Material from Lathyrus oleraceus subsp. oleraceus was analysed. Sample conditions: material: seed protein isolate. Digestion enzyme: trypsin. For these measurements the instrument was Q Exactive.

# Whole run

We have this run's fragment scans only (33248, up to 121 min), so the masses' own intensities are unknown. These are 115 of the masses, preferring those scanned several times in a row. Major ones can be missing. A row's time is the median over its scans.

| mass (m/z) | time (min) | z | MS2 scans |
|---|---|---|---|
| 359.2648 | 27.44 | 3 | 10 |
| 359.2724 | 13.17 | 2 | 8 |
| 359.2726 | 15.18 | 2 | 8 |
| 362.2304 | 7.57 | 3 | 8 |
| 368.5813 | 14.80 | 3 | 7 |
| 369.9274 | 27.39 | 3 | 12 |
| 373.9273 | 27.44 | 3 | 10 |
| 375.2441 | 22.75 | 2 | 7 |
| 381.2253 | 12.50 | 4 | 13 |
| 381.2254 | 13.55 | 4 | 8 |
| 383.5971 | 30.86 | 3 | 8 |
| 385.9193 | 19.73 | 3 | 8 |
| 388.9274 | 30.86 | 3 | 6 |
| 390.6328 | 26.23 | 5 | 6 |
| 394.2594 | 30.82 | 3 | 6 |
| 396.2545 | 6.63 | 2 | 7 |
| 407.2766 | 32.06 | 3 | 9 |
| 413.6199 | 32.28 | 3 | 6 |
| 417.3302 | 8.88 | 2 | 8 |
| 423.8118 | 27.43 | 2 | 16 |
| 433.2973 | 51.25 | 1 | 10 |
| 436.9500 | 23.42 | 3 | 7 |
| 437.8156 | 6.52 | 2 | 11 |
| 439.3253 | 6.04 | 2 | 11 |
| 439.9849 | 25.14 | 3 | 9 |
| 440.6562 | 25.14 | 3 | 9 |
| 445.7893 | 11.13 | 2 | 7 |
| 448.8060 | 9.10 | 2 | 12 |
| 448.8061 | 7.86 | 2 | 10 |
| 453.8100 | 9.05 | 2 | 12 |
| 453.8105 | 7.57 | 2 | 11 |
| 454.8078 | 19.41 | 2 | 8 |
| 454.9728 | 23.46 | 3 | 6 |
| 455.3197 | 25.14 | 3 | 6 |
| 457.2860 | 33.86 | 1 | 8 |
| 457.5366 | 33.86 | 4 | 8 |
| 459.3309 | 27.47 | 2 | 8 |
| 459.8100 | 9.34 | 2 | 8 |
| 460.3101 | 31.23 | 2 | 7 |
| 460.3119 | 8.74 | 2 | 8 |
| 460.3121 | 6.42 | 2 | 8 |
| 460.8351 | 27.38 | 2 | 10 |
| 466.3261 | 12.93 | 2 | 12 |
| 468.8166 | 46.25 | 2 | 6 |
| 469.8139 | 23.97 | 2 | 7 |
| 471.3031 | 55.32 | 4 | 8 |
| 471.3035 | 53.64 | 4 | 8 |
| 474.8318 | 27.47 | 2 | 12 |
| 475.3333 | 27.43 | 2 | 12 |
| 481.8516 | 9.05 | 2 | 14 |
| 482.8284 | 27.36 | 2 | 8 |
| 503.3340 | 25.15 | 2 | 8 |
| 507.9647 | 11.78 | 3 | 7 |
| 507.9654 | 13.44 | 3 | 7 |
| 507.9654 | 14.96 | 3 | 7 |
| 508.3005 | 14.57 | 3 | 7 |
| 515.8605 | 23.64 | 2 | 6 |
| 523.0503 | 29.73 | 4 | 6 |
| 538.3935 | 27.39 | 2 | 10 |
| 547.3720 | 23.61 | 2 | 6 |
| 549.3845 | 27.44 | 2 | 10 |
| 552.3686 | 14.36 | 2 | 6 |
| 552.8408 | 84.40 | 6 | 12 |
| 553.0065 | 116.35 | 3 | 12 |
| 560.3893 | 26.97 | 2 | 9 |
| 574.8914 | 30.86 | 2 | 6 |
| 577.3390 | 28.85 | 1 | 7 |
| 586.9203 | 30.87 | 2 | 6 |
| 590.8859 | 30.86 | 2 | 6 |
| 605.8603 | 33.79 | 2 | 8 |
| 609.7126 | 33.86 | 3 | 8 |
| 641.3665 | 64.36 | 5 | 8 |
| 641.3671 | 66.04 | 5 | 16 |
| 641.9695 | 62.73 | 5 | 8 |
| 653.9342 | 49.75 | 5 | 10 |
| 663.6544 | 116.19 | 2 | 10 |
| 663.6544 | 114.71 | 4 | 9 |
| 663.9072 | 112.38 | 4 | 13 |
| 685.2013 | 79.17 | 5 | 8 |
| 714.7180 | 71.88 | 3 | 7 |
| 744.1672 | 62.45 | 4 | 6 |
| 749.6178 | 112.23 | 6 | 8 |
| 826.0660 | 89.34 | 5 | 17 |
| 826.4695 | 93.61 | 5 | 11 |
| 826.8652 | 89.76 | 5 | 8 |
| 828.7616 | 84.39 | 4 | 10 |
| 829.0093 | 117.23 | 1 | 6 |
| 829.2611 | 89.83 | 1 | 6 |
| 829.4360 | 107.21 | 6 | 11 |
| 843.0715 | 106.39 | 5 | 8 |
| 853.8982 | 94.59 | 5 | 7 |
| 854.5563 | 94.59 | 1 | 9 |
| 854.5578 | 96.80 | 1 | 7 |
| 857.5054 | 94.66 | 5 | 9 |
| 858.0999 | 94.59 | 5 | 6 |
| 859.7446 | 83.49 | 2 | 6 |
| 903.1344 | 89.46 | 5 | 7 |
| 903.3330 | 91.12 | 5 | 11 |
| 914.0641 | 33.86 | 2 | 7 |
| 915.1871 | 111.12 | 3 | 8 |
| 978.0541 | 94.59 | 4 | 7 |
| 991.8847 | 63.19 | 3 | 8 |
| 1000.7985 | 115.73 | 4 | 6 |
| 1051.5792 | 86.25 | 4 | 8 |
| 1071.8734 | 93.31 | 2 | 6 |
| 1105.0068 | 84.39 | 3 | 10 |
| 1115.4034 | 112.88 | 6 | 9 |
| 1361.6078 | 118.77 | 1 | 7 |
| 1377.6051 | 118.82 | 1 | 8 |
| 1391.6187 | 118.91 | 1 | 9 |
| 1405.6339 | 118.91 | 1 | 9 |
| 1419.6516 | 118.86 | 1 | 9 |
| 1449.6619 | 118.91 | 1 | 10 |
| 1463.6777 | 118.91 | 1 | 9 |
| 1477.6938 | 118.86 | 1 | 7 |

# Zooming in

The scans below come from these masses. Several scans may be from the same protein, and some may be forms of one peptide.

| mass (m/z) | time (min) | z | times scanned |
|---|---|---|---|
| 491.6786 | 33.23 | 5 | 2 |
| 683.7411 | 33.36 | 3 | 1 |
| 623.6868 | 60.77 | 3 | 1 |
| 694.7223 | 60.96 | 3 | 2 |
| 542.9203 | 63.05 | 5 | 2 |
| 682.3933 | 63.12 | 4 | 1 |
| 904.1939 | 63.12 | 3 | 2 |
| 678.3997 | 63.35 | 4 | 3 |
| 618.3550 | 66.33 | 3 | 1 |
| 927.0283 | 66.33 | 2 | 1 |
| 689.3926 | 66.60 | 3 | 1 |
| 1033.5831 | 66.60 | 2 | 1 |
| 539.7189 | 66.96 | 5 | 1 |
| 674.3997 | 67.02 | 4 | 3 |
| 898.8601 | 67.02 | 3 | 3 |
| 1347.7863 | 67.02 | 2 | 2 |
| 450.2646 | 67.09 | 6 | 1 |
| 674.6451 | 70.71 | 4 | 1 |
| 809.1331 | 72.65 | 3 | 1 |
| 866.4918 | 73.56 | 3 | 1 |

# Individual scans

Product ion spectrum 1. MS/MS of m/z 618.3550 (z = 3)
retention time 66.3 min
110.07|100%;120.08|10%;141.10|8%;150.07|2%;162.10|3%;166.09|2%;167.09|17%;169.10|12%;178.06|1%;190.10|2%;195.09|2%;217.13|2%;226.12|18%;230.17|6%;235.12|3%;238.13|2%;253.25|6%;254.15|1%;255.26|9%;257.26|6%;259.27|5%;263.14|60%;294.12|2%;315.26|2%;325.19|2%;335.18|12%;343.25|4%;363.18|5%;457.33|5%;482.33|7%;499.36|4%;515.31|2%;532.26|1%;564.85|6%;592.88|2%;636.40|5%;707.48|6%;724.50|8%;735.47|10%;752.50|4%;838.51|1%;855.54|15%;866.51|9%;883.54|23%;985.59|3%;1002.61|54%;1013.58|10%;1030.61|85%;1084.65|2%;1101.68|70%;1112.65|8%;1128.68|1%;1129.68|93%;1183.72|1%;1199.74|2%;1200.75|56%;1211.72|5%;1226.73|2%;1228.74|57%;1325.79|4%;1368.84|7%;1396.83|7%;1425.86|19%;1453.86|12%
Ranking:
  [+229.1629]-LRPGVMFVVPAGHPF 99%
From: p54 protein (p54, O49927)
Labelled peaks:
mz,ion
166.09,y1
263.14,y2
343.25,b1
499.36,b2
752.50,b5
883.54,b6
1030.61,b7
1129.68,b8
1228.74,b9
1325.79,b10
1396.83,b11
1453.86,b12
482.33,b2-NH3
636.40,b4-NH3
735.47,b5-NH3
866.51,b6-NH3
1013.58,b7-NH3
1112.65,b8-NH3
1211.72,b9-NH3
315.26,a1
724.50,a5
855.54,a6
1002.61,a7
1101.68,a8
1200.75,a9
1368.84,a11
1425.86,a12
141.10,int(PA-CO)
167.09,int(GH-CO)
169.10,int(PA)
195.09,int(GH)
226.12,int(PAG)
235.12,int(HP)
254.15,int(PGV)
325.19,int(VPAG)
363.18,int(PAGH)
532.26,int(PGVMF)
110.07,H immonium
120.08,F immonium
230.17,intact tag

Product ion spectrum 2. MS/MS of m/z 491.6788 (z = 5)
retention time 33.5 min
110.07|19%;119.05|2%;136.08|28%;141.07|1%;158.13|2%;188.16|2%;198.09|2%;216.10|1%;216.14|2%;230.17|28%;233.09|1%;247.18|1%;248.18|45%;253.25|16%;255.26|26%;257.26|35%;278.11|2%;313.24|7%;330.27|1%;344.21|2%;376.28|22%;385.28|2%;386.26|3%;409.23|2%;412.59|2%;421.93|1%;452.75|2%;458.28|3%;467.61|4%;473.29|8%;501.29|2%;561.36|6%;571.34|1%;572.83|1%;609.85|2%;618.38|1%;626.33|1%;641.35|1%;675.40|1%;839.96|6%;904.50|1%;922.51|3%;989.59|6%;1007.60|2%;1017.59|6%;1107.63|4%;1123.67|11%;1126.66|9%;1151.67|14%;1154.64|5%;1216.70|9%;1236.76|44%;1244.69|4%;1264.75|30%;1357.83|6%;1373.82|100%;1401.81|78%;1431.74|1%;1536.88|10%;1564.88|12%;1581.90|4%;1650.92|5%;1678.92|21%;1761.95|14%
Ranking:
  [+229.1629]-TK[+229.1629]GSMSTIHYNTNANK[+229.1629] 90%
From: p54 protein (p54, O49927)
Labelled peaks:
mz,ion
376.28,y1
561.36,y3
675.40,y4
1151.67,b7
1264.75,b8
1401.81,b9
1564.88,b10
1678.92,b11
839.96,b11^2+
473.29,y2-NH3
1761.95,b12-H2O
1123.67,a7
1236.76,a8
1373.82,a9
1536.88,a10
1650.92,a11
136.08,Y immonium

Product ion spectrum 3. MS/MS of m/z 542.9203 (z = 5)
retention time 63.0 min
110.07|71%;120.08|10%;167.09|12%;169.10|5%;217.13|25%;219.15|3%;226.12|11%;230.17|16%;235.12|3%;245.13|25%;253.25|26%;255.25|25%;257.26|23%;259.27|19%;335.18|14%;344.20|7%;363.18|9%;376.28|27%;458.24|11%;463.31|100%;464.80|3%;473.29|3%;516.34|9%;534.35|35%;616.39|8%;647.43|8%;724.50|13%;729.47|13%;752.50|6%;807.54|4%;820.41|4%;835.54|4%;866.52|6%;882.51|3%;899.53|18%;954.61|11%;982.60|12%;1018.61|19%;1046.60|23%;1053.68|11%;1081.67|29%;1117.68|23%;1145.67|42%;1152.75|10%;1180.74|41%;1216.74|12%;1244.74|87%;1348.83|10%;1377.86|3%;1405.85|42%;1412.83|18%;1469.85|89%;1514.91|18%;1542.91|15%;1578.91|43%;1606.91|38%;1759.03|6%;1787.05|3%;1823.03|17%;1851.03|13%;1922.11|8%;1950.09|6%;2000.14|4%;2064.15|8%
Ranking:
  [+229.1629]-LRPGVM[+15.9949]FVVPAGHPFVNIASK[+229.1629] 99%
From: p54 protein (p54, O49927)
Labelled peaks:
mz,ion
376.28,y1
463.31,y2
534.35,y3
647.43,y4
752.50,b5
899.53,b6
1046.60,b7
1145.67,b8
1244.74,b9
1412.83,b11
1469.85,b12
1606.91,b13
1851.03,b15
1950.09,b16
2064.15,b17
516.34,y3-H2O
835.54,b6-CH4SO
882.51,b6-NH3
982.60,b7-CH4SO
1081.67,b8-CH4SO
1180.74,b9-CH4SO
1348.83,b11-CH4SO
1405.85,b12-CH4SO
1542.91,b13-CH4SO
2000.14,b17-CH4SO
724.50,a5
1018.61,a7
1117.68,a8
1216.74,a9
1578.91,a13
1823.03,a15
1922.11,a16
169.10,int(PA)
217.13,int(PF-CO)
226.12,int(PAG)
235.12,int(HP)
245.13,int(PF)
344.20,int(PFV)
363.18,int(PAGH)
458.24,int(PFVN)
110.07,H immonium
120.08,F immonium
230.17,intact tag

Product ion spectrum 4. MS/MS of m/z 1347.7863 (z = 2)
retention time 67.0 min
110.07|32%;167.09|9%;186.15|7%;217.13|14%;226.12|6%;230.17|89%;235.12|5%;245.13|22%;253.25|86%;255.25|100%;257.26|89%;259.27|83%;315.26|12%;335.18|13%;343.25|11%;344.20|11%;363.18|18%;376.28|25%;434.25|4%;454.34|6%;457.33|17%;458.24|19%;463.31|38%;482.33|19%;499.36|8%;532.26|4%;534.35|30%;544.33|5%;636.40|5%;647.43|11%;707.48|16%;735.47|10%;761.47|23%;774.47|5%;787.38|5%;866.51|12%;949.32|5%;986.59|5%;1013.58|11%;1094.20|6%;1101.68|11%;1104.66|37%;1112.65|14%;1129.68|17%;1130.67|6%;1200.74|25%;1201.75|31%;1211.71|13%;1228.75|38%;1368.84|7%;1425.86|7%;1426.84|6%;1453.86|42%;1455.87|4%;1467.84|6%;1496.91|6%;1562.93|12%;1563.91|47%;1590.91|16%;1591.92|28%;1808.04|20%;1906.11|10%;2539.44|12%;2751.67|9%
Relative to scan 3, the neutral mass is about 16.01 Da lighter. The peaks in common include scan 3's y1, y2, y3 and y4. Moved by the same mass: scan 3's b8 to 1129.68, b9 to 1228.75, b12 to 1453.86, b13 to 1590.91.
Ranking:
  [+229.1629]-LRPGVMFVVPAGHPFVNIASK[+229.1629] 99%
From: p54 protein (p54, O49927)
Labelled peaks:
mz,ion
376.28,y1
463.31,y2
534.35,y3
647.43,y4
761.47,y5
1104.66,y8
343.25,b1
499.36,b2
1129.68,b8
1228.75,b9
1453.86,b12
1590.91,b13
482.33,b2-NH3
636.40,b4-NH3
735.47,b5-NH3
866.51,b6-NH3
1013.58,b7-NH3
1112.65,b8-NH3
1211.71,b9-NH3
315.26,a1
1101.68,a8
1200.74,a9
1425.86,a12
1562.93,a13
226.12,int(PAG)
344.20,int(PFV)
363.18,int(PAGH)
458.24,int(PFVN)
532.26,int(PGVMF)
110.07,H immonium
230.17,intact tag
1201.75,a9 isotope
1591.92,b13 isotope

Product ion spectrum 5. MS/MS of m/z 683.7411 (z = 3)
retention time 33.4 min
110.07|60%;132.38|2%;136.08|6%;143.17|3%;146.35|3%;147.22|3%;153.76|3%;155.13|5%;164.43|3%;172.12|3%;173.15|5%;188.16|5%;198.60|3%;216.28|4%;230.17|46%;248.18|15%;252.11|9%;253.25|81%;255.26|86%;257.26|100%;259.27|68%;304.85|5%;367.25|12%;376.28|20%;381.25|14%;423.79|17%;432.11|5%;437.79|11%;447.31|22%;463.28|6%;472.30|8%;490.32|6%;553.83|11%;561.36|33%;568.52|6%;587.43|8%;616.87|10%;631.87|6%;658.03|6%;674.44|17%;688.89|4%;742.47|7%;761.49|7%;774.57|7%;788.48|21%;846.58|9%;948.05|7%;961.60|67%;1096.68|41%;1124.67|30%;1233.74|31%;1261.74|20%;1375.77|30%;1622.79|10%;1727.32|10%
Ranking:
  [+229.1629]-K[+229.1629]SSISYHNINAK[+229.1629] 99%
From: p54 protein (p54, O49927)
Labelled peaks:
mz,ion
376.28,y1
447.31,y2
561.36,y3
674.44,y4
788.48,y5
463.28,y6^2+
587.43,b1
761.49,b3
381.25,b3^2+
437.79,b4^2+
961.60,b5
1124.67,b6
1261.74,b7
1375.77,b8
472.30,b5-H2O^2+
553.83,b6-H2O^2+
1096.68,a6
1233.74,a7
110.07,H immonium
136.08,Y immonium
230.17,intact tag

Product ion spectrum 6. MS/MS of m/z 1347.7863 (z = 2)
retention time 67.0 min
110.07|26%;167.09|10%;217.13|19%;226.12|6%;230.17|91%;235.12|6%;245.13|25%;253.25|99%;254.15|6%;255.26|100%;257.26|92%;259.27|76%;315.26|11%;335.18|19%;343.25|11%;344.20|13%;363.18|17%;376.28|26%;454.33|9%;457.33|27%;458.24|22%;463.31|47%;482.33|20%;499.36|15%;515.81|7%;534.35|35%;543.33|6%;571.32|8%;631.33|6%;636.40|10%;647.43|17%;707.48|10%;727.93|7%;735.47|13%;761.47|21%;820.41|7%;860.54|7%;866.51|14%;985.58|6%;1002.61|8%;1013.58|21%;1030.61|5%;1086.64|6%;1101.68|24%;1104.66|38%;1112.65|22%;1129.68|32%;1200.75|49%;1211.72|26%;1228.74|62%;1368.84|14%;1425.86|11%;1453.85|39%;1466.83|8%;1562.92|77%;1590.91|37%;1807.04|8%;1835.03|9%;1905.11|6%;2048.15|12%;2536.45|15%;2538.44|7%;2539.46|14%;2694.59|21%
Same precursor as scan 4 and at about the same time. The peaks in common include scan 4's b12, b13, y1, y2, y3, y4, y5 and y8.
Ranking:
  [+229.1629]-LRPGVMFVVPAGHPFVNIASK[+229.1629] 99%
From: p54 protein (p54, O49927)
Labelled peaks:
mz,ion
376.28,y1
463.31,y2
534.35,y3
647.43,y4
761.47,y5
860.54,y6
1104.66,y8
1466.83,y12
343.25,b1
499.36,b2
1030.61,b7
1129.68,b8
1228.74,b9
1453.85,b12
1590.91,b13
1835.03,b15
2048.15,b17
482.33,b2-NH3
636.40,b4-NH3
735.47,b5-NH3
866.51,b6-NH3
1013.58,b7-NH3
1112.65,b8-NH3
1211.72,b9-NH3
315.26,a1
1002.61,a7
1101.68,a8
1200.75,a9
1425.86,a12
1562.92,a13
1807.04,a15
226.12,int(PAG)
254.15,int(PGV)
344.20,int(PFV)
363.18,int(PAGH)
458.24,int(PFVN)
571.32,int(PFVNI)
631.33,int(PGVMFV)
110.07,H immonium
230.17,intact tag

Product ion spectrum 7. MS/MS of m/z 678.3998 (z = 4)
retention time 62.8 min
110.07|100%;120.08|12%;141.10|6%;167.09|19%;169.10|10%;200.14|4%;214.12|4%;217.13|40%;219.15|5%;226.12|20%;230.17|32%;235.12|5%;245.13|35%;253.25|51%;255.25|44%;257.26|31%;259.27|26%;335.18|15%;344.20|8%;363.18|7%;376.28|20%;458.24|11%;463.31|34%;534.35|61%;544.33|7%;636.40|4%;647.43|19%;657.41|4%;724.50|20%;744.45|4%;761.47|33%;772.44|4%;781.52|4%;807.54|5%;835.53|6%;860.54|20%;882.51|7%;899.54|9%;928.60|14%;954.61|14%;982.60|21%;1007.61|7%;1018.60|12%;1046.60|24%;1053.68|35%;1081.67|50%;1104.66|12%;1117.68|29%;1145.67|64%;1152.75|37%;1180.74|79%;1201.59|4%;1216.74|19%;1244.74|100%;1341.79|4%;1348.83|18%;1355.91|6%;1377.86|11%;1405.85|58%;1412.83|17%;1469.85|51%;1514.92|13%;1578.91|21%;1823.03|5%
Same neutral mass as scan 3, at another charge and at about the same time. Shared peaks include that scan's b8, b9, b11, b12, y1, y2, y3 and y4.
Ranking:
  [+229.1629]-LRPGVM[+15.9949]FVVPAGHPFVNIASK[+229.1629] 99%
From: p54 protein (p54, O49927)
Labelled peaks:
mz,ion
376.28,y1
463.31,y2
534.35,y3
647.43,y4
761.47,y5
860.54,y6
1007.61,y7
1104.66,y8
899.54,b6
1046.60,b7
1145.67,b8
1244.74,b9
1341.79,b10
1412.83,b11
1469.85,b12
744.45,y5-NH3
636.40,b4-NH3
835.53,b6-CH4SO
882.51,b6-NH3
982.60,b7-CH4SO
1081.67,b8-CH4SO
1180.74,b9-CH4SO
1348.83,b11-CH4SO
1405.85,b12-CH4SO
1018.60,a7
1117.68,a8
1216.74,a9
141.10,int(PA-CO)
169.10,int(PA)
214.12,int(VN)
217.13,int(PF-CO)
226.12,int(PAG)
235.12,int(HP)
245.13,int(PF)
344.20,int(PFV)
363.18,int(PAGH)
458.24,int(PFVN)
110.07,H immonium
120.08,F immonium
230.17,intact tag

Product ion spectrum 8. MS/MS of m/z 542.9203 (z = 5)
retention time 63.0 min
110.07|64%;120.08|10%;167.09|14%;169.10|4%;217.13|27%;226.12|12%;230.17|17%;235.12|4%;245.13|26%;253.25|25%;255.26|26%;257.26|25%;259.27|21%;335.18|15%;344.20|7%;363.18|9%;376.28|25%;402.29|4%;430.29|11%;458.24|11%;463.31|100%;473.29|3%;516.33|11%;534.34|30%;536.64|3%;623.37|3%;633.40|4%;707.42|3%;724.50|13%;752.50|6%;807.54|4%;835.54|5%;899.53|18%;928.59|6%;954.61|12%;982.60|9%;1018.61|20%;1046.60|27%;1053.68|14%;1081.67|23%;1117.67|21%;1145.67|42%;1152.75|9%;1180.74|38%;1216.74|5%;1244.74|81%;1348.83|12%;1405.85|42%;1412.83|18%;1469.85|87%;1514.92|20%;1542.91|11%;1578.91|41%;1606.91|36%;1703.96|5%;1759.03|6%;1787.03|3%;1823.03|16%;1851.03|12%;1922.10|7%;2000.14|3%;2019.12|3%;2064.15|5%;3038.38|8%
The same precursor as scan 3 and at about the same time. Recurring here: scan 3's b11, b12, b13, b15, b17, y1, y2 and y3.
Ranking:
  [+229.1629]-LRPGVM[+15.9949]FVVPAGHPFVNIASK[+229.1629] 99%
From: p54 protein (p54, O49927)
Labelled peaks:
mz,ion
376.28,y1
463.31,y2
534.34,y3
752.50,b5
899.53,b6
1046.60,b7
1145.67,b8
1244.74,b9
1412.83,b11
1469.85,b12
1606.91,b13
1703.96,b14
1851.03,b15
2064.15,b17
516.33,y3-H2O
835.54,b6-CH4SO
982.60,b7-CH4SO
1081.67,b8-CH4SO
1180.74,b9-CH4SO
1348.83,b11-CH4SO
1405.85,b12-CH4SO
1542.91,b13-CH4SO
1787.03,b15-CH4SO
2000.14,b17-CH4SO
724.50,a5
1018.61,a7
1117.67,a8
1216.74,a9
1578.91,a13
1823.03,a15
169.10,int(PA)
217.13,int(PF-CO)
226.12,int(PAG)
235.12,int(HP)
245.13,int(PF)
344.20,int(PFV)
363.18,int(PAGH)
458.24,int(PFVN)
110.07,H immonium
120.08,F immonium
230.17,intact tag

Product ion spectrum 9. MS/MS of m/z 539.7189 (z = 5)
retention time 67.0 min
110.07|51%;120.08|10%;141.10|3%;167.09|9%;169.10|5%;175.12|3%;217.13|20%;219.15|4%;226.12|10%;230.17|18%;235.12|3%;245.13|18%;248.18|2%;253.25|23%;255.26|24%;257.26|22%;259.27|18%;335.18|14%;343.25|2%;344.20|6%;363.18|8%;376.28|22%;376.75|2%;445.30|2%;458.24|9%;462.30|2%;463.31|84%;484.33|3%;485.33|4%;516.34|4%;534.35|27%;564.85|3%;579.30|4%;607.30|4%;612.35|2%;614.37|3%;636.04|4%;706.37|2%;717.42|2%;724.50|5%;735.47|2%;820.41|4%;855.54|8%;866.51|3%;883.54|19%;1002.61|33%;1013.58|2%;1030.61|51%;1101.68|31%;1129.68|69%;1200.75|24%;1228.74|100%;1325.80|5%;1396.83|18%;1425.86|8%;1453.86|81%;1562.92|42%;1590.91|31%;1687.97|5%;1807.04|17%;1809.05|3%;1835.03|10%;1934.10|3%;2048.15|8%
The same neutral mass as scan 4, in a different charge state and at about the same time. Shared peaks include that scan's b1, b8, b9, b12, b13, y1, y2 and y3.
Ranking:
  [+229.1629]-LRPGVMFVVPAGHPFVNIASK[+229.1629] 99%
From: p54 protein (p54, O49927)
Labelled peaks:
mz,ion
376.28,y1
463.31,y2
534.35,y3
343.25,b1
376.75,b5^2+
883.54,b6
1030.61,b7
1129.68,b8
1228.74,b9
1325.80,b10
1396.83,b11
1453.86,b12
1590.91,b13
1687.97,b14
1835.03,b15
612.35,b15^3+
1934.10,b16
2048.15,b17
445.30,y2-H2O
516.34,y3-H2O
735.47,b5-NH3
866.51,b6-NH3
1013.58,b7-NH3
855.54,a6
1002.61,a7
1101.68,a8
1200.75,a9
1425.86,a12
1562.92,a13
1807.04,a15
141.10,int(PA-CO)
169.10,int(PA)
217.13,int(PF-CO)
226.12,int(PAG)
235.12,int(HP)
245.13,int(PF)
344.20,int(PFV)
363.18,int(PAGH)
458.24,int(PFVN)
607.30,int(PAGHPF)
110.07,H immonium
120.08,F immonium
230.17,intact tag

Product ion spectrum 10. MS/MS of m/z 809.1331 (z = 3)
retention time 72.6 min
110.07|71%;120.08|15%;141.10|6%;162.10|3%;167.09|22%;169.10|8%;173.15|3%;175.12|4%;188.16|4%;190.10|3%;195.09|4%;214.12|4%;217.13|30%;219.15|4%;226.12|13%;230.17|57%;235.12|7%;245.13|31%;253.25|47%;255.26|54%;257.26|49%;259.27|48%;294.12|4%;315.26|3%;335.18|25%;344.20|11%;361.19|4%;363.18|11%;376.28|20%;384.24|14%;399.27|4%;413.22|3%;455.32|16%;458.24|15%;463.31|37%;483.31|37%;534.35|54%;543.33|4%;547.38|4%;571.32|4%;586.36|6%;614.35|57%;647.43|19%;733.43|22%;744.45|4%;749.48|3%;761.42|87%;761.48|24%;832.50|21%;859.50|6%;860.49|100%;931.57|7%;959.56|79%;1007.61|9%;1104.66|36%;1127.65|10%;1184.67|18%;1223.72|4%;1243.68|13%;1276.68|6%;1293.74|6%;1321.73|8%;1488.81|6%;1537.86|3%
Relative to scan 4, this peptide measures about 269.18 Da lighter. Recurring here: scan 4's y1, y2, y3, y4, y5 and y8. Shifted by that mass: that scan's b8 to 860.49 (b6 here), b9 to 959.56 (b7 here), b12 to 1184.67 (b10 here), b13 to 1321.73 (b11 here).
Ranking:
  [+229.1629]-PGVMFVVPAGHPFVNIASK[+229.1629] 99%
From: p54 protein (p54, O49927)
Labelled peaks:
mz,ion
376.28,y1
463.31,y2
534.35,y3
647.43,y4
761.48,y5
1007.61,y7
1104.66,y8
384.24,b2
483.31,b3
614.35,b4
761.42,b5
860.49,b6
959.56,b7
1127.65,b9
1184.67,b10
1321.73,b11
744.45,y5-NH3
1223.72,y9-H2O
455.32,a3
586.36,a4
733.43,a5
832.50,a6
931.57,a7
1293.74,a11
141.10,int(PA-CO)
167.09,int(GH-CO)
169.10,int(PA)
195.09,int(GH)
214.12,int(VN)
217.13,int(PF-CO)
226.12,int(PAG)
235.12,int(HP)
245.13,int(PF)
344.20,int(PFV)
361.19,int(FVN)
363.18,int(PAGH)
458.24,int(PFVN)
571.32,int(PFVNI)
110.07,H immonium
120.08,F immonium
230.17,intact tag

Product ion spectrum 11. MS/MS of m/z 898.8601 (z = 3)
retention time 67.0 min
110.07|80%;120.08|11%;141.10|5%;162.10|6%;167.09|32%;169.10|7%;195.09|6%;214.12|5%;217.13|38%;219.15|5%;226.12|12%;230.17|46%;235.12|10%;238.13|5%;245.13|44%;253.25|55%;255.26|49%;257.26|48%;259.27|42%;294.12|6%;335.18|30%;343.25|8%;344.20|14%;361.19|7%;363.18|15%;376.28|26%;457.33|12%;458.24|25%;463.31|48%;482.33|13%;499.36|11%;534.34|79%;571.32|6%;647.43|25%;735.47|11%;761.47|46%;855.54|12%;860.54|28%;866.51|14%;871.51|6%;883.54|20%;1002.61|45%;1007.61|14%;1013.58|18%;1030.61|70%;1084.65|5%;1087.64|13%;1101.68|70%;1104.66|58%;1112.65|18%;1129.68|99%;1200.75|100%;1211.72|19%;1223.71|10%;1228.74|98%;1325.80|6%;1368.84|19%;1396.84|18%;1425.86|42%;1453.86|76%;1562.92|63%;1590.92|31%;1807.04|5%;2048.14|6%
Same neutral mass as scan 9, in a different charge state and at about the same time. Shared peaks include that scan's b10, b11, b12, b13, b17, y1, y2 and y3.
Ranking:
  [+229.1629]-LRPGVMFVVPAGHPFVNIASK[+229.1629] 99%
From: p54 protein (p54, O49927)
Labelled peaks:
mz,ion
376.28,y1
463.31,y2
534.34,y3
647.43,y4
761.47,y5
860.54,y6
1007.61,y7
1104.66,y8
343.25,b1
499.36,b2
883.54,b6
1030.61,b7
1129.68,b8
1228.74,b9
1325.80,b10
1396.84,b11
1453.86,b12
1590.92,b13
2048.14,b17
1087.64,y8-NH3
1223.71,y9-H2O
482.33,b2-NH3
735.47,b5-NH3
866.51,b6-NH3
1013.58,b7-NH3
1112.65,b8-NH3
1211.72,b9-NH3
855.54,a6
1002.61,a7
1101.68,a8
1200.75,a9
1368.84,a11
1425.86,a12
1562.92,a13
141.10,int(PA-CO)
167.09,int(GH-CO)
169.10,int(PA)
195.09,int(GH)
214.12,int(VN)
217.13,int(PF-CO)
226.12,int(PAG)
235.12,int(HP)
245.13,int(PF)
344.20,int(PFV)
361.19,int(FVN)
363.18,int(PAGH)
458.24,int(PFVN)
571.32,int(PFVNI)
110.07,H immonium
120.08,F immonium
230.17,intact tag

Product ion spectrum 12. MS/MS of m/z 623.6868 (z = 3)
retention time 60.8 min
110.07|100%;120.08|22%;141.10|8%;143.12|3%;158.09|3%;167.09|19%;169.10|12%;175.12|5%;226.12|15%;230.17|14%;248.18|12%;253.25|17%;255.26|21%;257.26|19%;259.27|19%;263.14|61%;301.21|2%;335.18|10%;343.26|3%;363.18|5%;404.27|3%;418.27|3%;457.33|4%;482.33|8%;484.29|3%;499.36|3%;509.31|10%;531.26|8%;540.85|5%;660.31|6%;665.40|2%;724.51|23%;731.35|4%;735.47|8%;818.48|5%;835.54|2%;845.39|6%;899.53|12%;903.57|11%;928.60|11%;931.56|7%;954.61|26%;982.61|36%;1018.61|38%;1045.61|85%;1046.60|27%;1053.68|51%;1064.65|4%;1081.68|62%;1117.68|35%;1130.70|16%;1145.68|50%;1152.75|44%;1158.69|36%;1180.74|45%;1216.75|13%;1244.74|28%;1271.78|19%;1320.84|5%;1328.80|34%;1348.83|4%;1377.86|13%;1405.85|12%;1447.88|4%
Relative to scan 1, this peptide measures about 16.00 Da heavier. Recurring here: that scan's b1, b2 and y2. Shifted by that mass: that scan's b6 to 899.53, b7 to 1046.60, b8 to 1145.68, b9 to 1244.74.
Ranking:
  [+229.1629]-LRPGVM[+15.9949]FVVPAGHPF 90%
  [+229.1629]-LRP[+15.9949]GVMFVVPAGHPF 10%
Localization is not certain.
From: p54 protein (p54, O49927)
Labelled peaks for the first candidate:
mz,ion
263.14,y2
343.26,b1
499.36,b2
899.53,b6
1046.60,b7
1145.68,b8
1244.74,b9
482.33,b2-NH3
735.47,b5-NH3
835.54,b6-CH4SO
982.61,b7-CH4SO
1081.68,b8-CH4SO
1180.74,b9-CH4SO
1348.83,b11-CH4SO
1405.85,b12-CH4SO
1018.61,a7
1117.68,a8
1216.75,a9
226.12,int(PAG)
363.18,int(PAGH)
110.07,H immonium
120.08,F immonium
230.17,intact tag

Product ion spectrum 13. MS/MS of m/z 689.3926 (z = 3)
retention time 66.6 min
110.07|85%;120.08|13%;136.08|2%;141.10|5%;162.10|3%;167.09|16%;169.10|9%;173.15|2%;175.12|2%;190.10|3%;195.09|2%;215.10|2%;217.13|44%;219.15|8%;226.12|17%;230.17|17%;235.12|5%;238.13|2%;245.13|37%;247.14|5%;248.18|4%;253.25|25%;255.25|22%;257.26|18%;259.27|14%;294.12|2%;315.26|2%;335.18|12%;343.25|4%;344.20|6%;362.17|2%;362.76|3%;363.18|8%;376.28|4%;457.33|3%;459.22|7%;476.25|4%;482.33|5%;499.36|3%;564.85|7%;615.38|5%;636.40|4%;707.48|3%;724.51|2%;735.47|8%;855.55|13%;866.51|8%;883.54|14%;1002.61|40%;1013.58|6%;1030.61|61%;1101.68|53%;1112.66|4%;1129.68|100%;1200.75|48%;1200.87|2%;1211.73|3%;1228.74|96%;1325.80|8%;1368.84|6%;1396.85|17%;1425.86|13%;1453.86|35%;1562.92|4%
Against scan 1, the neutral mass is about 213.11 Da heavier. Recurring here: scan 1's b2, b6, b7, b8, b9, b10, b11 and b12. Moved by the same mass: that scan's y2 to 476.25 (y4 here).
Ranking:
  [+229.1629]-LRPGVMFVVPAGHPFVN 99%
From: p54 protein (p54, O49927)
Labelled peaks:
mz,ion
476.25,y4
343.25,b1
499.36,b2
883.54,b6
1030.61,b7
1129.68,b8
1228.74,b9
1325.80,b10
1396.85,b11
1453.86,b12
215.10,y2-NH3
362.17,y3-NH3
459.22,y4-NH3
482.33,b2-NH3
636.40,b4-NH3
735.47,b5-NH3
866.51,b6-NH3
1013.58,b7-NH3
1112.66,b8-NH3
1211.73,b9-NH3
315.26,a1
855.55,a6
1002.61,a7
1101.68,a8
1200.75,a9
1368.84,a11
1425.86,a12
141.10,int(PA-CO)
167.09,int(GH-CO)
169.10,int(PA)
195.09,int(GH)
217.13,int(PF-CO)
219.15,int(FV-CO)
226.12,int(PAG)
235.12,int(HP)
245.13,int(PF)
247.14,int(FV)
344.20,int(PFV)
363.18,int(PAGH)
110.07,H immonium
120.08,F immonium
230.17,intact tag

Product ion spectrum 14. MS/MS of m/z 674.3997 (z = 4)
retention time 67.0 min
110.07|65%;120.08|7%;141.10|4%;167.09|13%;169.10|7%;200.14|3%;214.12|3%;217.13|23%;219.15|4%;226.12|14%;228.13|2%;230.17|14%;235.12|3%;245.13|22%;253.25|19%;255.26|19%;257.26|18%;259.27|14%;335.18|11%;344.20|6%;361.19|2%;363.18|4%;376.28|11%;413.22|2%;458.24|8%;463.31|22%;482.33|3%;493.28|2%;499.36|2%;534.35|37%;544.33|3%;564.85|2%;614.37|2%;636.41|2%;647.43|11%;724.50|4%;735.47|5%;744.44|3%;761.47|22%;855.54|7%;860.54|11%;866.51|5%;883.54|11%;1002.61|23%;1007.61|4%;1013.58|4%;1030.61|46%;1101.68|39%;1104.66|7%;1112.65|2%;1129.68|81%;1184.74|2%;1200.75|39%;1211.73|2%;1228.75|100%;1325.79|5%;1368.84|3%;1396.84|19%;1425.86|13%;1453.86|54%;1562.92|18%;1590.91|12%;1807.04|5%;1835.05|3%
The same neutral mass as scan 11, at another charge and at about the same time. Recurring here: that scan's y1, y2, y3, y4, y5, y6, y7 and y8.
Ranking:
  [+229.1629]-LRPGVMFVVPAGHPFVNIASK[+229.1629] 99%
From: p54 protein (p54, O49927)
Labelled peaks:
mz,ion
376.28,y1
463.31,y2
534.35,y3
647.43,y4
761.47,y5
860.54,y6
1007.61,y7
1104.66,y8
499.36,b2
883.54,b6
1030.61,b7
1129.68,b8
1228.75,b9
1325.79,b10
1396.84,b11
1453.86,b12
1590.91,b13
1835.05,b15
744.44,y5-NH3
482.33,b2-NH3
636.41,b4-NH3
735.47,b5-NH3
866.51,b6-NH3
1013.58,b7-NH3
1112.65,b8-NH3
1211.73,b9-NH3
855.54,a6
1002.61,a7
1101.68,a8
1200.75,a9
1368.84,a11
1425.86,a12
1562.92,a13
1807.04,a15
141.10,int(PA-CO)
169.10,int(PA)
200.14,int(NI-CO)
214.12,int(VN)
217.13,int(PF-CO)
226.12,int(PAG)
228.13,int(NI)
235.12,int(HP)
245.13,int(PF)
344.20,int(PFV)
361.19,int(FVN)
363.18,int(PAGH)
458.24,int(PFVN)
110.07,H immonium
120.08,F immonium
230.17,intact tag

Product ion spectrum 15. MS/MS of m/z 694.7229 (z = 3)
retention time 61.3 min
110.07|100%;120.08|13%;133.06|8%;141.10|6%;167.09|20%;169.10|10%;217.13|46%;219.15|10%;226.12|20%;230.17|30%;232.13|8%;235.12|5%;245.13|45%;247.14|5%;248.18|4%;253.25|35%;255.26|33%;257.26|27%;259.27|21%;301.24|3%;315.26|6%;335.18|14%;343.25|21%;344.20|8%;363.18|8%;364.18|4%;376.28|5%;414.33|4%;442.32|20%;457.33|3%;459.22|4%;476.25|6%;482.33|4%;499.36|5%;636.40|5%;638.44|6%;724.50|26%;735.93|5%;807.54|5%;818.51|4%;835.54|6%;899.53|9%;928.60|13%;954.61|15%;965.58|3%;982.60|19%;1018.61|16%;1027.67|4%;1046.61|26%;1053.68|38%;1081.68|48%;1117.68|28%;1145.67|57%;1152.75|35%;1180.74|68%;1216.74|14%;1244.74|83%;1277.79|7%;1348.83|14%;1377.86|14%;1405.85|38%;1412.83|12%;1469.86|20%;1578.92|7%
Against scan 13, this peptide measures about 15.99 Da heavier. Recurring here: scan 13's b1, b2 and y4. Shifted by that mass: that scan's b6 to 899.53, b7 to 1046.61, b8 to 1145.67, b9 to 1244.74, b11 to 1412.83.
Ranking:
  [+229.1629]-LRPGVM[+15.9949]FVVPAGHPFVN 80%
  [+229.1629]-LRP[+15.9949]GVMFVVPAGHPFVN 20%
Localization is not certain.
From: p54 protein (p54, O49927)
Labelled peaks for the first candidate:
mz,ion
133.06,y1
232.13,y2
476.25,y4
343.25,b1
499.36,b2
899.53,b6
1046.61,b7
1145.67,b8
1244.74,b9
1412.83,b11
1469.86,b12
459.22,y4-NH3
482.33,b2-NH3
636.40,b4-NH3
835.54,b6-CH4SO
982.60,b7-CH4SO
1081.68,b8-CH4SO
1180.74,b9-CH4SO
1277.79,b10-CH4SO
1348.83,b11-CH4SO
1405.85,b12-CH4SO
315.26,a1
1018.61,a7
1117.68,a8
1216.74,a9
226.12,int(PAG)
344.20,int(PFV)
363.18,int(PAGH)
110.07,H immonium
120.08,F immonium
230.17,intact tag

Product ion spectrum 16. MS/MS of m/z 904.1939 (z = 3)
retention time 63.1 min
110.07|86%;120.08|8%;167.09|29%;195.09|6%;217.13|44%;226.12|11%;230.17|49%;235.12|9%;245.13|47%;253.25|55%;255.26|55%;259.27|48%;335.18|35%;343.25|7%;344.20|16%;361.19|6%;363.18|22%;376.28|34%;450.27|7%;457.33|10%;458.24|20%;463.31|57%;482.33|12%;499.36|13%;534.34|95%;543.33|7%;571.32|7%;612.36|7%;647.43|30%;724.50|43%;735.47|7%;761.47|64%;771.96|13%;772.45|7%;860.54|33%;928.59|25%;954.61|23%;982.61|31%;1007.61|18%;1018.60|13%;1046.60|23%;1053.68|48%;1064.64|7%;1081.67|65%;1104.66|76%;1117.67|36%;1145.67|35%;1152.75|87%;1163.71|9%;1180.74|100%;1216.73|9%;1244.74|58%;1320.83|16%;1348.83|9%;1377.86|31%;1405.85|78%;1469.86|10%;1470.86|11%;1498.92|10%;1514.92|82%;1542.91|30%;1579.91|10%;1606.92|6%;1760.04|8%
Same neutral mass as scan 3, at another charge and at about the same time. Recurring here: that scan's b8, b9, b12, b13, y1, y2, y3 and y4.
Ranking:
  [+229.1629]-LRPGVM[+15.9949]FVVPAGHPFVNIASK[+229.1629] 99%
From: p54 protein (p54, O49927)
Labelled peaks:
mz,ion
376.28,y1
463.31,y2
534.34,y3
647.43,y4
761.47,y5
860.54,y6
1007.61,y7
1104.66,y8
343.25,b1
499.36,b2
450.27,b6^2+
1046.60,b7
1145.67,b8
1244.74,b9
1469.86,b12
1606.92,b13
612.36,y9-H2O^2+
482.33,b2-NH3
735.47,b5-NH3
982.61,b7-CH4SO
1081.67,b8-CH4SO
1180.74,b9-CH4SO
1348.83,b11-CH4SO
1405.85,b12-CH4SO
1542.91,b13-CH4SO
1018.60,a7
1117.67,a8
226.12,int(PAG)
344.20,int(PFV)
361.19,int(FVN)
363.18,int(PAGH)
458.24,int(PFVN)
571.32,int(PFVNI)
110.07,H immonium
120.08,F immonium
230.17,intact tag
1470.86,b12 isotope

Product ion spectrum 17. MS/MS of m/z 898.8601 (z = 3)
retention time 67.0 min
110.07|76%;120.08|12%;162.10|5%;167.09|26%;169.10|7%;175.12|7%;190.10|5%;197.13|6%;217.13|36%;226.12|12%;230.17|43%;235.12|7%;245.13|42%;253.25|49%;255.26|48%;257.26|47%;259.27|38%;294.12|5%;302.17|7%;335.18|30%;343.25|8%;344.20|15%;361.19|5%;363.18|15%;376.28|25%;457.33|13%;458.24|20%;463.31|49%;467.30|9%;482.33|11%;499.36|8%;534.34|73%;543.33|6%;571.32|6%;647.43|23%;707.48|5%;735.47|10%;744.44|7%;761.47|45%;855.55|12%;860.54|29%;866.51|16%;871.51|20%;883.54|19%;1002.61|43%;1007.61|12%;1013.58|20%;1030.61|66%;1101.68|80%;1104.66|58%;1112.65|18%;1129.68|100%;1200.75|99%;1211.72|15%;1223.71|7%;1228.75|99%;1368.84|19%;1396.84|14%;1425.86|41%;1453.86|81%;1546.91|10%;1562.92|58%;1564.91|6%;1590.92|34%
Same precursor as scan 11 and at about the same time. The peaks in common include scan 11's y1, y2, y3, y4, y5, y6, y7 and y8.
Ranking:
  [+229.1629]-LRPGVMFVVPAGHPFVNIASK[+229.1629] 99%
From: p54 protein (p54, O49927)
Labelled peaks:
mz,ion
376.28,y1
463.31,y2
534.34,y3
647.43,y4
761.47,y5
860.54,y6
1007.61,y7
1104.66,y8
343.25,b1
499.36,b2
883.54,b6
1030.61,b7
1129.68,b8
1228.75,b9
1396.84,b11
1453.86,b12
1590.92,b13
744.44,y5-NH3
1223.71,y9-H2O
482.33,b2-NH3
735.47,b5-NH3
866.51,b6-NH3
1013.58,b7-NH3
1112.65,b8-NH3
1211.72,b9-NH3
855.55,a6
1002.61,a7
1101.68,a8
1200.75,a9
1368.84,a11
1425.86,a12
1562.92,a13
169.10,int(PA)
197.13,int(VP)
217.13,int(PF-CO)
226.12,int(PAG)
235.12,int(HP)
245.13,int(PF)
344.20,int(PFV)
361.19,int(FVN)
363.18,int(PAGH)
458.24,int(PFVN)
571.32,int(PFVNI)
110.07,H immonium
120.08,F immonium
230.17,intact tag

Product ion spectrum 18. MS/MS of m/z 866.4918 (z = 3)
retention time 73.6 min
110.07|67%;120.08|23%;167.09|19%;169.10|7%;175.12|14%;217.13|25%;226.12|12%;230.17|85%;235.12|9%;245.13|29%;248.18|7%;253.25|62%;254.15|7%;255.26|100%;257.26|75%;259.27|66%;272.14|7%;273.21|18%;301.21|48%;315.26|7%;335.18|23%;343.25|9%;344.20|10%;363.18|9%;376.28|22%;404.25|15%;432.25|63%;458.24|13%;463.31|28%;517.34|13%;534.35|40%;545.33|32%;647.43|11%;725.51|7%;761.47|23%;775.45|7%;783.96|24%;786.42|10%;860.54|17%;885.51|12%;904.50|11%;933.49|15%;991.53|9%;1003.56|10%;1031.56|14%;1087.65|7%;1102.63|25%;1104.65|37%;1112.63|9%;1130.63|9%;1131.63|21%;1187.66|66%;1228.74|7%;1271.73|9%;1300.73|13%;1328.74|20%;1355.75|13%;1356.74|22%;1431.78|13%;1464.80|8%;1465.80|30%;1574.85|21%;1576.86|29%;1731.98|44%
Ranking:
  [+229.1629]-RPGVM[+15.9949]FVVPAGHPFVNIASK[+229.1629] 35%
  [+229.1629]-RP[+15.9949]GVMFVVPAGHPFVNIASK[+229.1629] 30%
  [+229.1629]-RPGVMFVVPAGH[+15.9949]PFVNIASK[+229.1629] 5%
  [+229.1629]-RPGVMFVVP[+15.9949]AGHPFVNIASK[+229.1629] 5%
Localization is not certain.
From: p54 protein (p54, O49927), if the peptide is right
Labelled peaks for the first candidate:
mz,ion
376.28,y1
463.31,y2
534.35,y3
647.43,y4
761.47,y5
860.54,y6
1104.65,y8
110.07,H immonium
120.08,F immonium
230.17,intact tag

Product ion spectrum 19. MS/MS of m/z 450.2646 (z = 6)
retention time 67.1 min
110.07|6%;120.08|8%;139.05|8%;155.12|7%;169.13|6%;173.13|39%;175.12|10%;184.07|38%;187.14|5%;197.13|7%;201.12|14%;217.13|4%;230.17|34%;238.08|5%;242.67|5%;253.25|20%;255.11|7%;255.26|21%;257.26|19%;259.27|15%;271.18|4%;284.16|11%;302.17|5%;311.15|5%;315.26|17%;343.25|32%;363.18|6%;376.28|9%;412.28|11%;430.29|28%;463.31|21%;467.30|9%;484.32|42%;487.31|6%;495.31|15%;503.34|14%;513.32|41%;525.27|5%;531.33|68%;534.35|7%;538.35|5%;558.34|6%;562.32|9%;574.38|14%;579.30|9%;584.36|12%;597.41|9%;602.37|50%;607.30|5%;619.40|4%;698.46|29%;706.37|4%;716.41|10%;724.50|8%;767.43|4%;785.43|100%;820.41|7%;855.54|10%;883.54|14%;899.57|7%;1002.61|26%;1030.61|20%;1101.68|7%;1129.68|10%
Ranking:
  [+229.1629]-LRPGVMFVVPAGHPFVN[+0.9840]IASK[+229.1629] with an M+1 precursor 45%
  [+229.1629]-LRPGVMFVVPAGHPFVNIASK[+229.1629] with an M+2 precursor 5%
Deamidation and a 13C precursor both add about 1 Da.
From: p54 protein (p54, O49927), if the peptide is right
Labelled peaks for the first candidate:
mz,ion
376.28,y1
463.31,y2
534.35,y3
343.25,b1
883.54,b6
1030.61,b7
1129.68,b8
315.26,a1
855.54,a6
1002.61,a7
1101.68,a8
110.07,H immonium
120.08,F immonium
230.17,intact tag

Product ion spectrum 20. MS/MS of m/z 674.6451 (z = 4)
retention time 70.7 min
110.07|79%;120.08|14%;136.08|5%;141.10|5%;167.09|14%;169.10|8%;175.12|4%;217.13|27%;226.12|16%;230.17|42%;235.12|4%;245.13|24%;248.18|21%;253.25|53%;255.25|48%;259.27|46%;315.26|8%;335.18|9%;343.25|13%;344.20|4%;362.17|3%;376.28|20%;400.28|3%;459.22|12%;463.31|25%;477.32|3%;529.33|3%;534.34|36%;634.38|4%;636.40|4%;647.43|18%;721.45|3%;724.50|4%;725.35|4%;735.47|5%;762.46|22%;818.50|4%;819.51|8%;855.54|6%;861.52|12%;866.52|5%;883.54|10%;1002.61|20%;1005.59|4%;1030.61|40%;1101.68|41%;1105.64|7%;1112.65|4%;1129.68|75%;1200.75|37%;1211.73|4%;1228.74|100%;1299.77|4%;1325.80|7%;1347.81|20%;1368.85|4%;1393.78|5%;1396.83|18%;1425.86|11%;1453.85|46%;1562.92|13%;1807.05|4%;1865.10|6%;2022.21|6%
Relative to scan 14, the neutral mass is about 0.98 Da heavier. Shared peaks include scan 14's b9, b10, b11, b12, y1, y2, y3 and y4. Shifted by that mass: that scan's y5 to 762.46, y6 to 861.52, y8 to 1105.64.
Ranking:
  [+229.1629]-LRPGVMFVVPAGHPFVN[+0.9840]IASK[+229.1629] 99%
From: p54 protein (p54, O49927)
Labelled peaks:
mz,ion
376.28,y1
463.31,y2
534.34,y3
647.43,y4
762.46,y5
861.52,y6
1105.64,y8
343.25,b1
883.54,b6
1030.61,b7
1129.68,b8
1228.74,b9
1325.80,b10
1396.83,b11
1453.85,b12
636.40,b4-NH3
735.47,b5-NH3
866.52,b6-NH3
1112.65,b8-NH3
1211.73,b9-NH3
315.26,a1
855.54,a6
1002.61,a7
1101.68,a8
1200.75,a9
1425.86,a12
141.10,int(PA-CO)
169.10,int(PA)
217.13,int(PF-CO)
226.12,int(PAG)
235.12,int(HP)
245.13,int(PF)
344.20,int(PFV)
362.17,int(FVN[+0.9840])
459.22,int(PFVN[+0.9840])
110.07,H immonium
120.08,F immonium
230.17,intact tag

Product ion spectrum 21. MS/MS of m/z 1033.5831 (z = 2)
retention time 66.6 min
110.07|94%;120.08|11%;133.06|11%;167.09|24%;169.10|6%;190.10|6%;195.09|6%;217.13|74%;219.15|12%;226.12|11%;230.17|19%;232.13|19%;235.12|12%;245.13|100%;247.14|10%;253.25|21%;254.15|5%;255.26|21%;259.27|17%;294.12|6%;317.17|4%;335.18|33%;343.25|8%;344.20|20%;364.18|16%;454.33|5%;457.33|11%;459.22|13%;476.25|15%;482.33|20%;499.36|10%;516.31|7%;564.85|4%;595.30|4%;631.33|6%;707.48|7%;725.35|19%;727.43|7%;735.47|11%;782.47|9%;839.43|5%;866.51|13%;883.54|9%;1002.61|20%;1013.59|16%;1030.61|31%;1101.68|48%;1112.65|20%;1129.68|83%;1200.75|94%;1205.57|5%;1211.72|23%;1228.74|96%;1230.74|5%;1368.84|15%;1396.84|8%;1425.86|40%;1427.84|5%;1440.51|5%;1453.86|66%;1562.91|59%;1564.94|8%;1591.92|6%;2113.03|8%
The same neutral mass as scan 13, in a different charge state and at about the same time. The peaks in common include scan 13's b2, b6, b7, b8, b9, b11, b12 and y4.
Ranking:
  [+229.1629]-LRPGVMFVVPAGHPFVN 99%
From: p54 protein (p54, O49927)
Labelled peaks:
mz,ion
133.06,y1
232.13,y2
476.25,y4
343.25,b1
499.36,b2
883.54,b6
1030.61,b7
1129.68,b8
1228.74,b9
1396.84,b11
1453.86,b12
727.43,b12^2+
459.22,y4-NH3
482.33,b2-NH3
735.47,b5-NH3
866.51,b6-NH3
1013.59,b7-NH3
1112.65,b8-NH3
1211.72,b9-NH3
1002.61,a7
1101.68,a8
1200.75,a9
1368.84,a11
1425.86,a12
167.09,int(GH-CO)
169.10,int(PA)
195.09,int(GH)
217.13,int(PF-CO)
219.15,int(FV-CO)
226.12,int(PAG)
235.12,int(HP)
245.13,int(PF)
247.14,int(FV)
254.15,int(PGV)
344.20,int(PFV)
631.33,int(PGVMFV)
110.07,H immonium
120.08,F immonium
230.17,intact tag

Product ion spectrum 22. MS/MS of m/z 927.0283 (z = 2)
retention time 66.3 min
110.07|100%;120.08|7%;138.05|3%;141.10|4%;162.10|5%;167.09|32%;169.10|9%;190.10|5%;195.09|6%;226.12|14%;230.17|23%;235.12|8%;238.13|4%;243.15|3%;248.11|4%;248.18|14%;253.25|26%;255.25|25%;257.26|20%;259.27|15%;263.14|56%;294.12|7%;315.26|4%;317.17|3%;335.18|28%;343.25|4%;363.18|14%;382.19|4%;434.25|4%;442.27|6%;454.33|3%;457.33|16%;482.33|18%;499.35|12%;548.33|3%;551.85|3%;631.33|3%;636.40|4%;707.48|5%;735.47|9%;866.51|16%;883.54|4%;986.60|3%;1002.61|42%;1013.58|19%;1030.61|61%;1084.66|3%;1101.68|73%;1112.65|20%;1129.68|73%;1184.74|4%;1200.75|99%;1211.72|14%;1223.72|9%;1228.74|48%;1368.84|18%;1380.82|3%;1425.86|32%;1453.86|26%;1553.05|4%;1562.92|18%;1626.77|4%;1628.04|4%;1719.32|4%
Same neutral mass as scan 1, at another charge and at about the same time. Recurring here: that scan's b1, b2, b6, b7, b8, b9, b12 and y2.
Ranking:
  [+229.1629]-LRPGVMFVVPAGHPF 99%
From: p54 protein (p54, O49927)
Labelled peaks:
mz,ion
263.14,y2
343.25,b1
499.35,b2
883.54,b6
1030.61,b7
1129.68,b8
1228.74,b9
1453.86,b12
382.19,y3-H2O
482.33,b2-NH3
636.40,b4-NH3
735.47,b5-NH3
866.51,b6-NH3
1013.58,b7-NH3
1112.65,b8-NH3
1211.72,b9-NH3
315.26,a1
1002.61,a7
1101.68,a8
1200.75,a9
1425.86,a12
141.10,int(PA-CO)
167.09,int(GH-CO)
169.10,int(PA)
195.09,int(GH)
226.12,int(PAG)
235.12,int(HP)
363.18,int(PAGH)
631.33,int(PGVMFV)
110.07,H immonium
120.08,F immonium
230.17,intact tag

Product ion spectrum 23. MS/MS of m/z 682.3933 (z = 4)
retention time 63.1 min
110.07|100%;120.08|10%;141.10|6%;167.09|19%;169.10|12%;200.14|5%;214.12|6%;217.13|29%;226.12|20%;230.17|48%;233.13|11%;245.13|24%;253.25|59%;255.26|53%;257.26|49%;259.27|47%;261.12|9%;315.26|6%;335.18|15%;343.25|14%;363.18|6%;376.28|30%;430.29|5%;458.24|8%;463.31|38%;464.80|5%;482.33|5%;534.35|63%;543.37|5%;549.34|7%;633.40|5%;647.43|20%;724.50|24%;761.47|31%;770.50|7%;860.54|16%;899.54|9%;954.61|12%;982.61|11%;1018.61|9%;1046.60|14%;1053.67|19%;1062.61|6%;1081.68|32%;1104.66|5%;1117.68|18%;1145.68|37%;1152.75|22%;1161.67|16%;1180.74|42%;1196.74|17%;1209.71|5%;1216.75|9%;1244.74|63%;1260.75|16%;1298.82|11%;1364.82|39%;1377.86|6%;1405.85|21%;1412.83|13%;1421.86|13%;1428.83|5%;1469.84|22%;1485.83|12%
Compared with scan 14, the neutral mass is about 31.97 Da heavier. The peaks in common include that scan's y1, y2, y3, y4, y5, y6 and y8. Shifted by that mass: that scan's b7 to 1062.61, b8 to 1161.67, b11 to 1428.83.
Ranking:
  [+229.1629]-LRPGVM[+31.9898]FVVPAGHPFVNIASK[+229.1629] 90%
From: p54 protein (p54, O49927)
Labelled peaks:
mz,ion
376.28,y1
463.31,y2
534.35,y3
647.43,y4
761.47,y5
860.54,y6
1104.66,y8
343.25,b1
1062.61,b7
1161.67,b8
1428.83,b11
482.33,b2-NH3
315.26,a1
226.12,int(PAG)
363.18,int(PAGH)
458.24,int(PFVN)
110.07,H immonium
120.08,F immonium
230.17,intact tag

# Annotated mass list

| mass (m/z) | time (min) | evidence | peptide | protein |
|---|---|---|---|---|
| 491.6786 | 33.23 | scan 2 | [+229.1629]-TK[+229.1629]GSMSTIHYNTNANK[+229.1629] | p54 |
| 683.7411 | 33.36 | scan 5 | [+229.1629]-K[+229.1629]SSISYHNINAK[+229.1629] | p54 |
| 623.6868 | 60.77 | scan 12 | [+229.1629]-LRPGVM[+15.9949]FVVPAGHPF (site uncertain) | p54 |
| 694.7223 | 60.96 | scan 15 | [+229.1629]-LRPGVM[+15.9949]FVVPAGHPFVN (site uncertain) | p54 |
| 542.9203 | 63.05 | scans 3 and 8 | [+229.1629]-LRPGVM[+15.9949]FVVPAGHPFVNIASK[+229.1629] | p54 |
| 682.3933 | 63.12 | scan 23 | [+229.1629]-LRPGVM[+31.9898]FVVPAGHPFVNIASK[+229.1629] | p54 |
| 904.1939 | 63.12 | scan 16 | [+229.1629]-LRPGVM[+15.9949]FVVPAGHPFVNIASK[+229.1629] | p54 |
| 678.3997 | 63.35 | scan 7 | [+229.1629]-LRPGVM[+15.9949]FVVPAGHPFVNIASK[+229.1629] | p54 |
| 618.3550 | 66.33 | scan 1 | [+229.1629]-LRPGVMFVVPAGHPF | p54 |
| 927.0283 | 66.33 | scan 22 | [+229.1629]-LRPGVMFVVPAGHPF | p54 |
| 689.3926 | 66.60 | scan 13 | [+229.1629]-LRPGVMFVVPAGHPFVN | p54 |
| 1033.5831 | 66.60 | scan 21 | [+229.1629]-LRPGVMFVVPAGHPFVN | p54 |
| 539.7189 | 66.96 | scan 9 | [+229.1629]-LRPGVMFVVPAGHPFVNIASK[+229.1629] | p54 |
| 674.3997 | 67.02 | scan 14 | [+229.1629]-LRPGVMFVVPAGHPFVNIASK[+229.1629] | p54 |
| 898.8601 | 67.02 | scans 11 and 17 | [+229.1629]-LRPGVMFVVPAGHPFVNIASK[+229.1629] | p54 |
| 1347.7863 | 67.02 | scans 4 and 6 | [+229.1629]-LRPGVMFVVPAGHPFVNIASK[+229.1629] | p54 |
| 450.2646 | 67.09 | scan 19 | [+229.1629]-LRPGVMFVVPAGHPFVN[+0.9840]IASK[+229.1629] with an M+1 precursor (only a guess) | p54, if the peptide is right |
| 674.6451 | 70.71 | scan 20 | [+229.1629]-LRPGVMFVVPAGHPFVN[+0.9840]IASK[+229.1629] | p54 |
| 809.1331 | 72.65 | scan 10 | [+229.1629]-PGVMFVVPAGHPFVNIASK[+229.1629] | p54 |
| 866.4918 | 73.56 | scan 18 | [+229.1629]-RPGVM[+15.9949]FVVPAGHPFVNIASK[+229.1629] (only a guess) | p54, if the peptide is right |

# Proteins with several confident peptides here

- Scans 1, 2, 3, 4, 5, 6, 7, 8, 9, 10, 11, 12, 13, 14, 15, 16, 17, 20, 21, 22 and 23: 6 peptides of p54 protein (p54, O49927). These scans cover residues 332-347 and 376-408 of its 483 residues. Scans 18 and 19 may belong here too.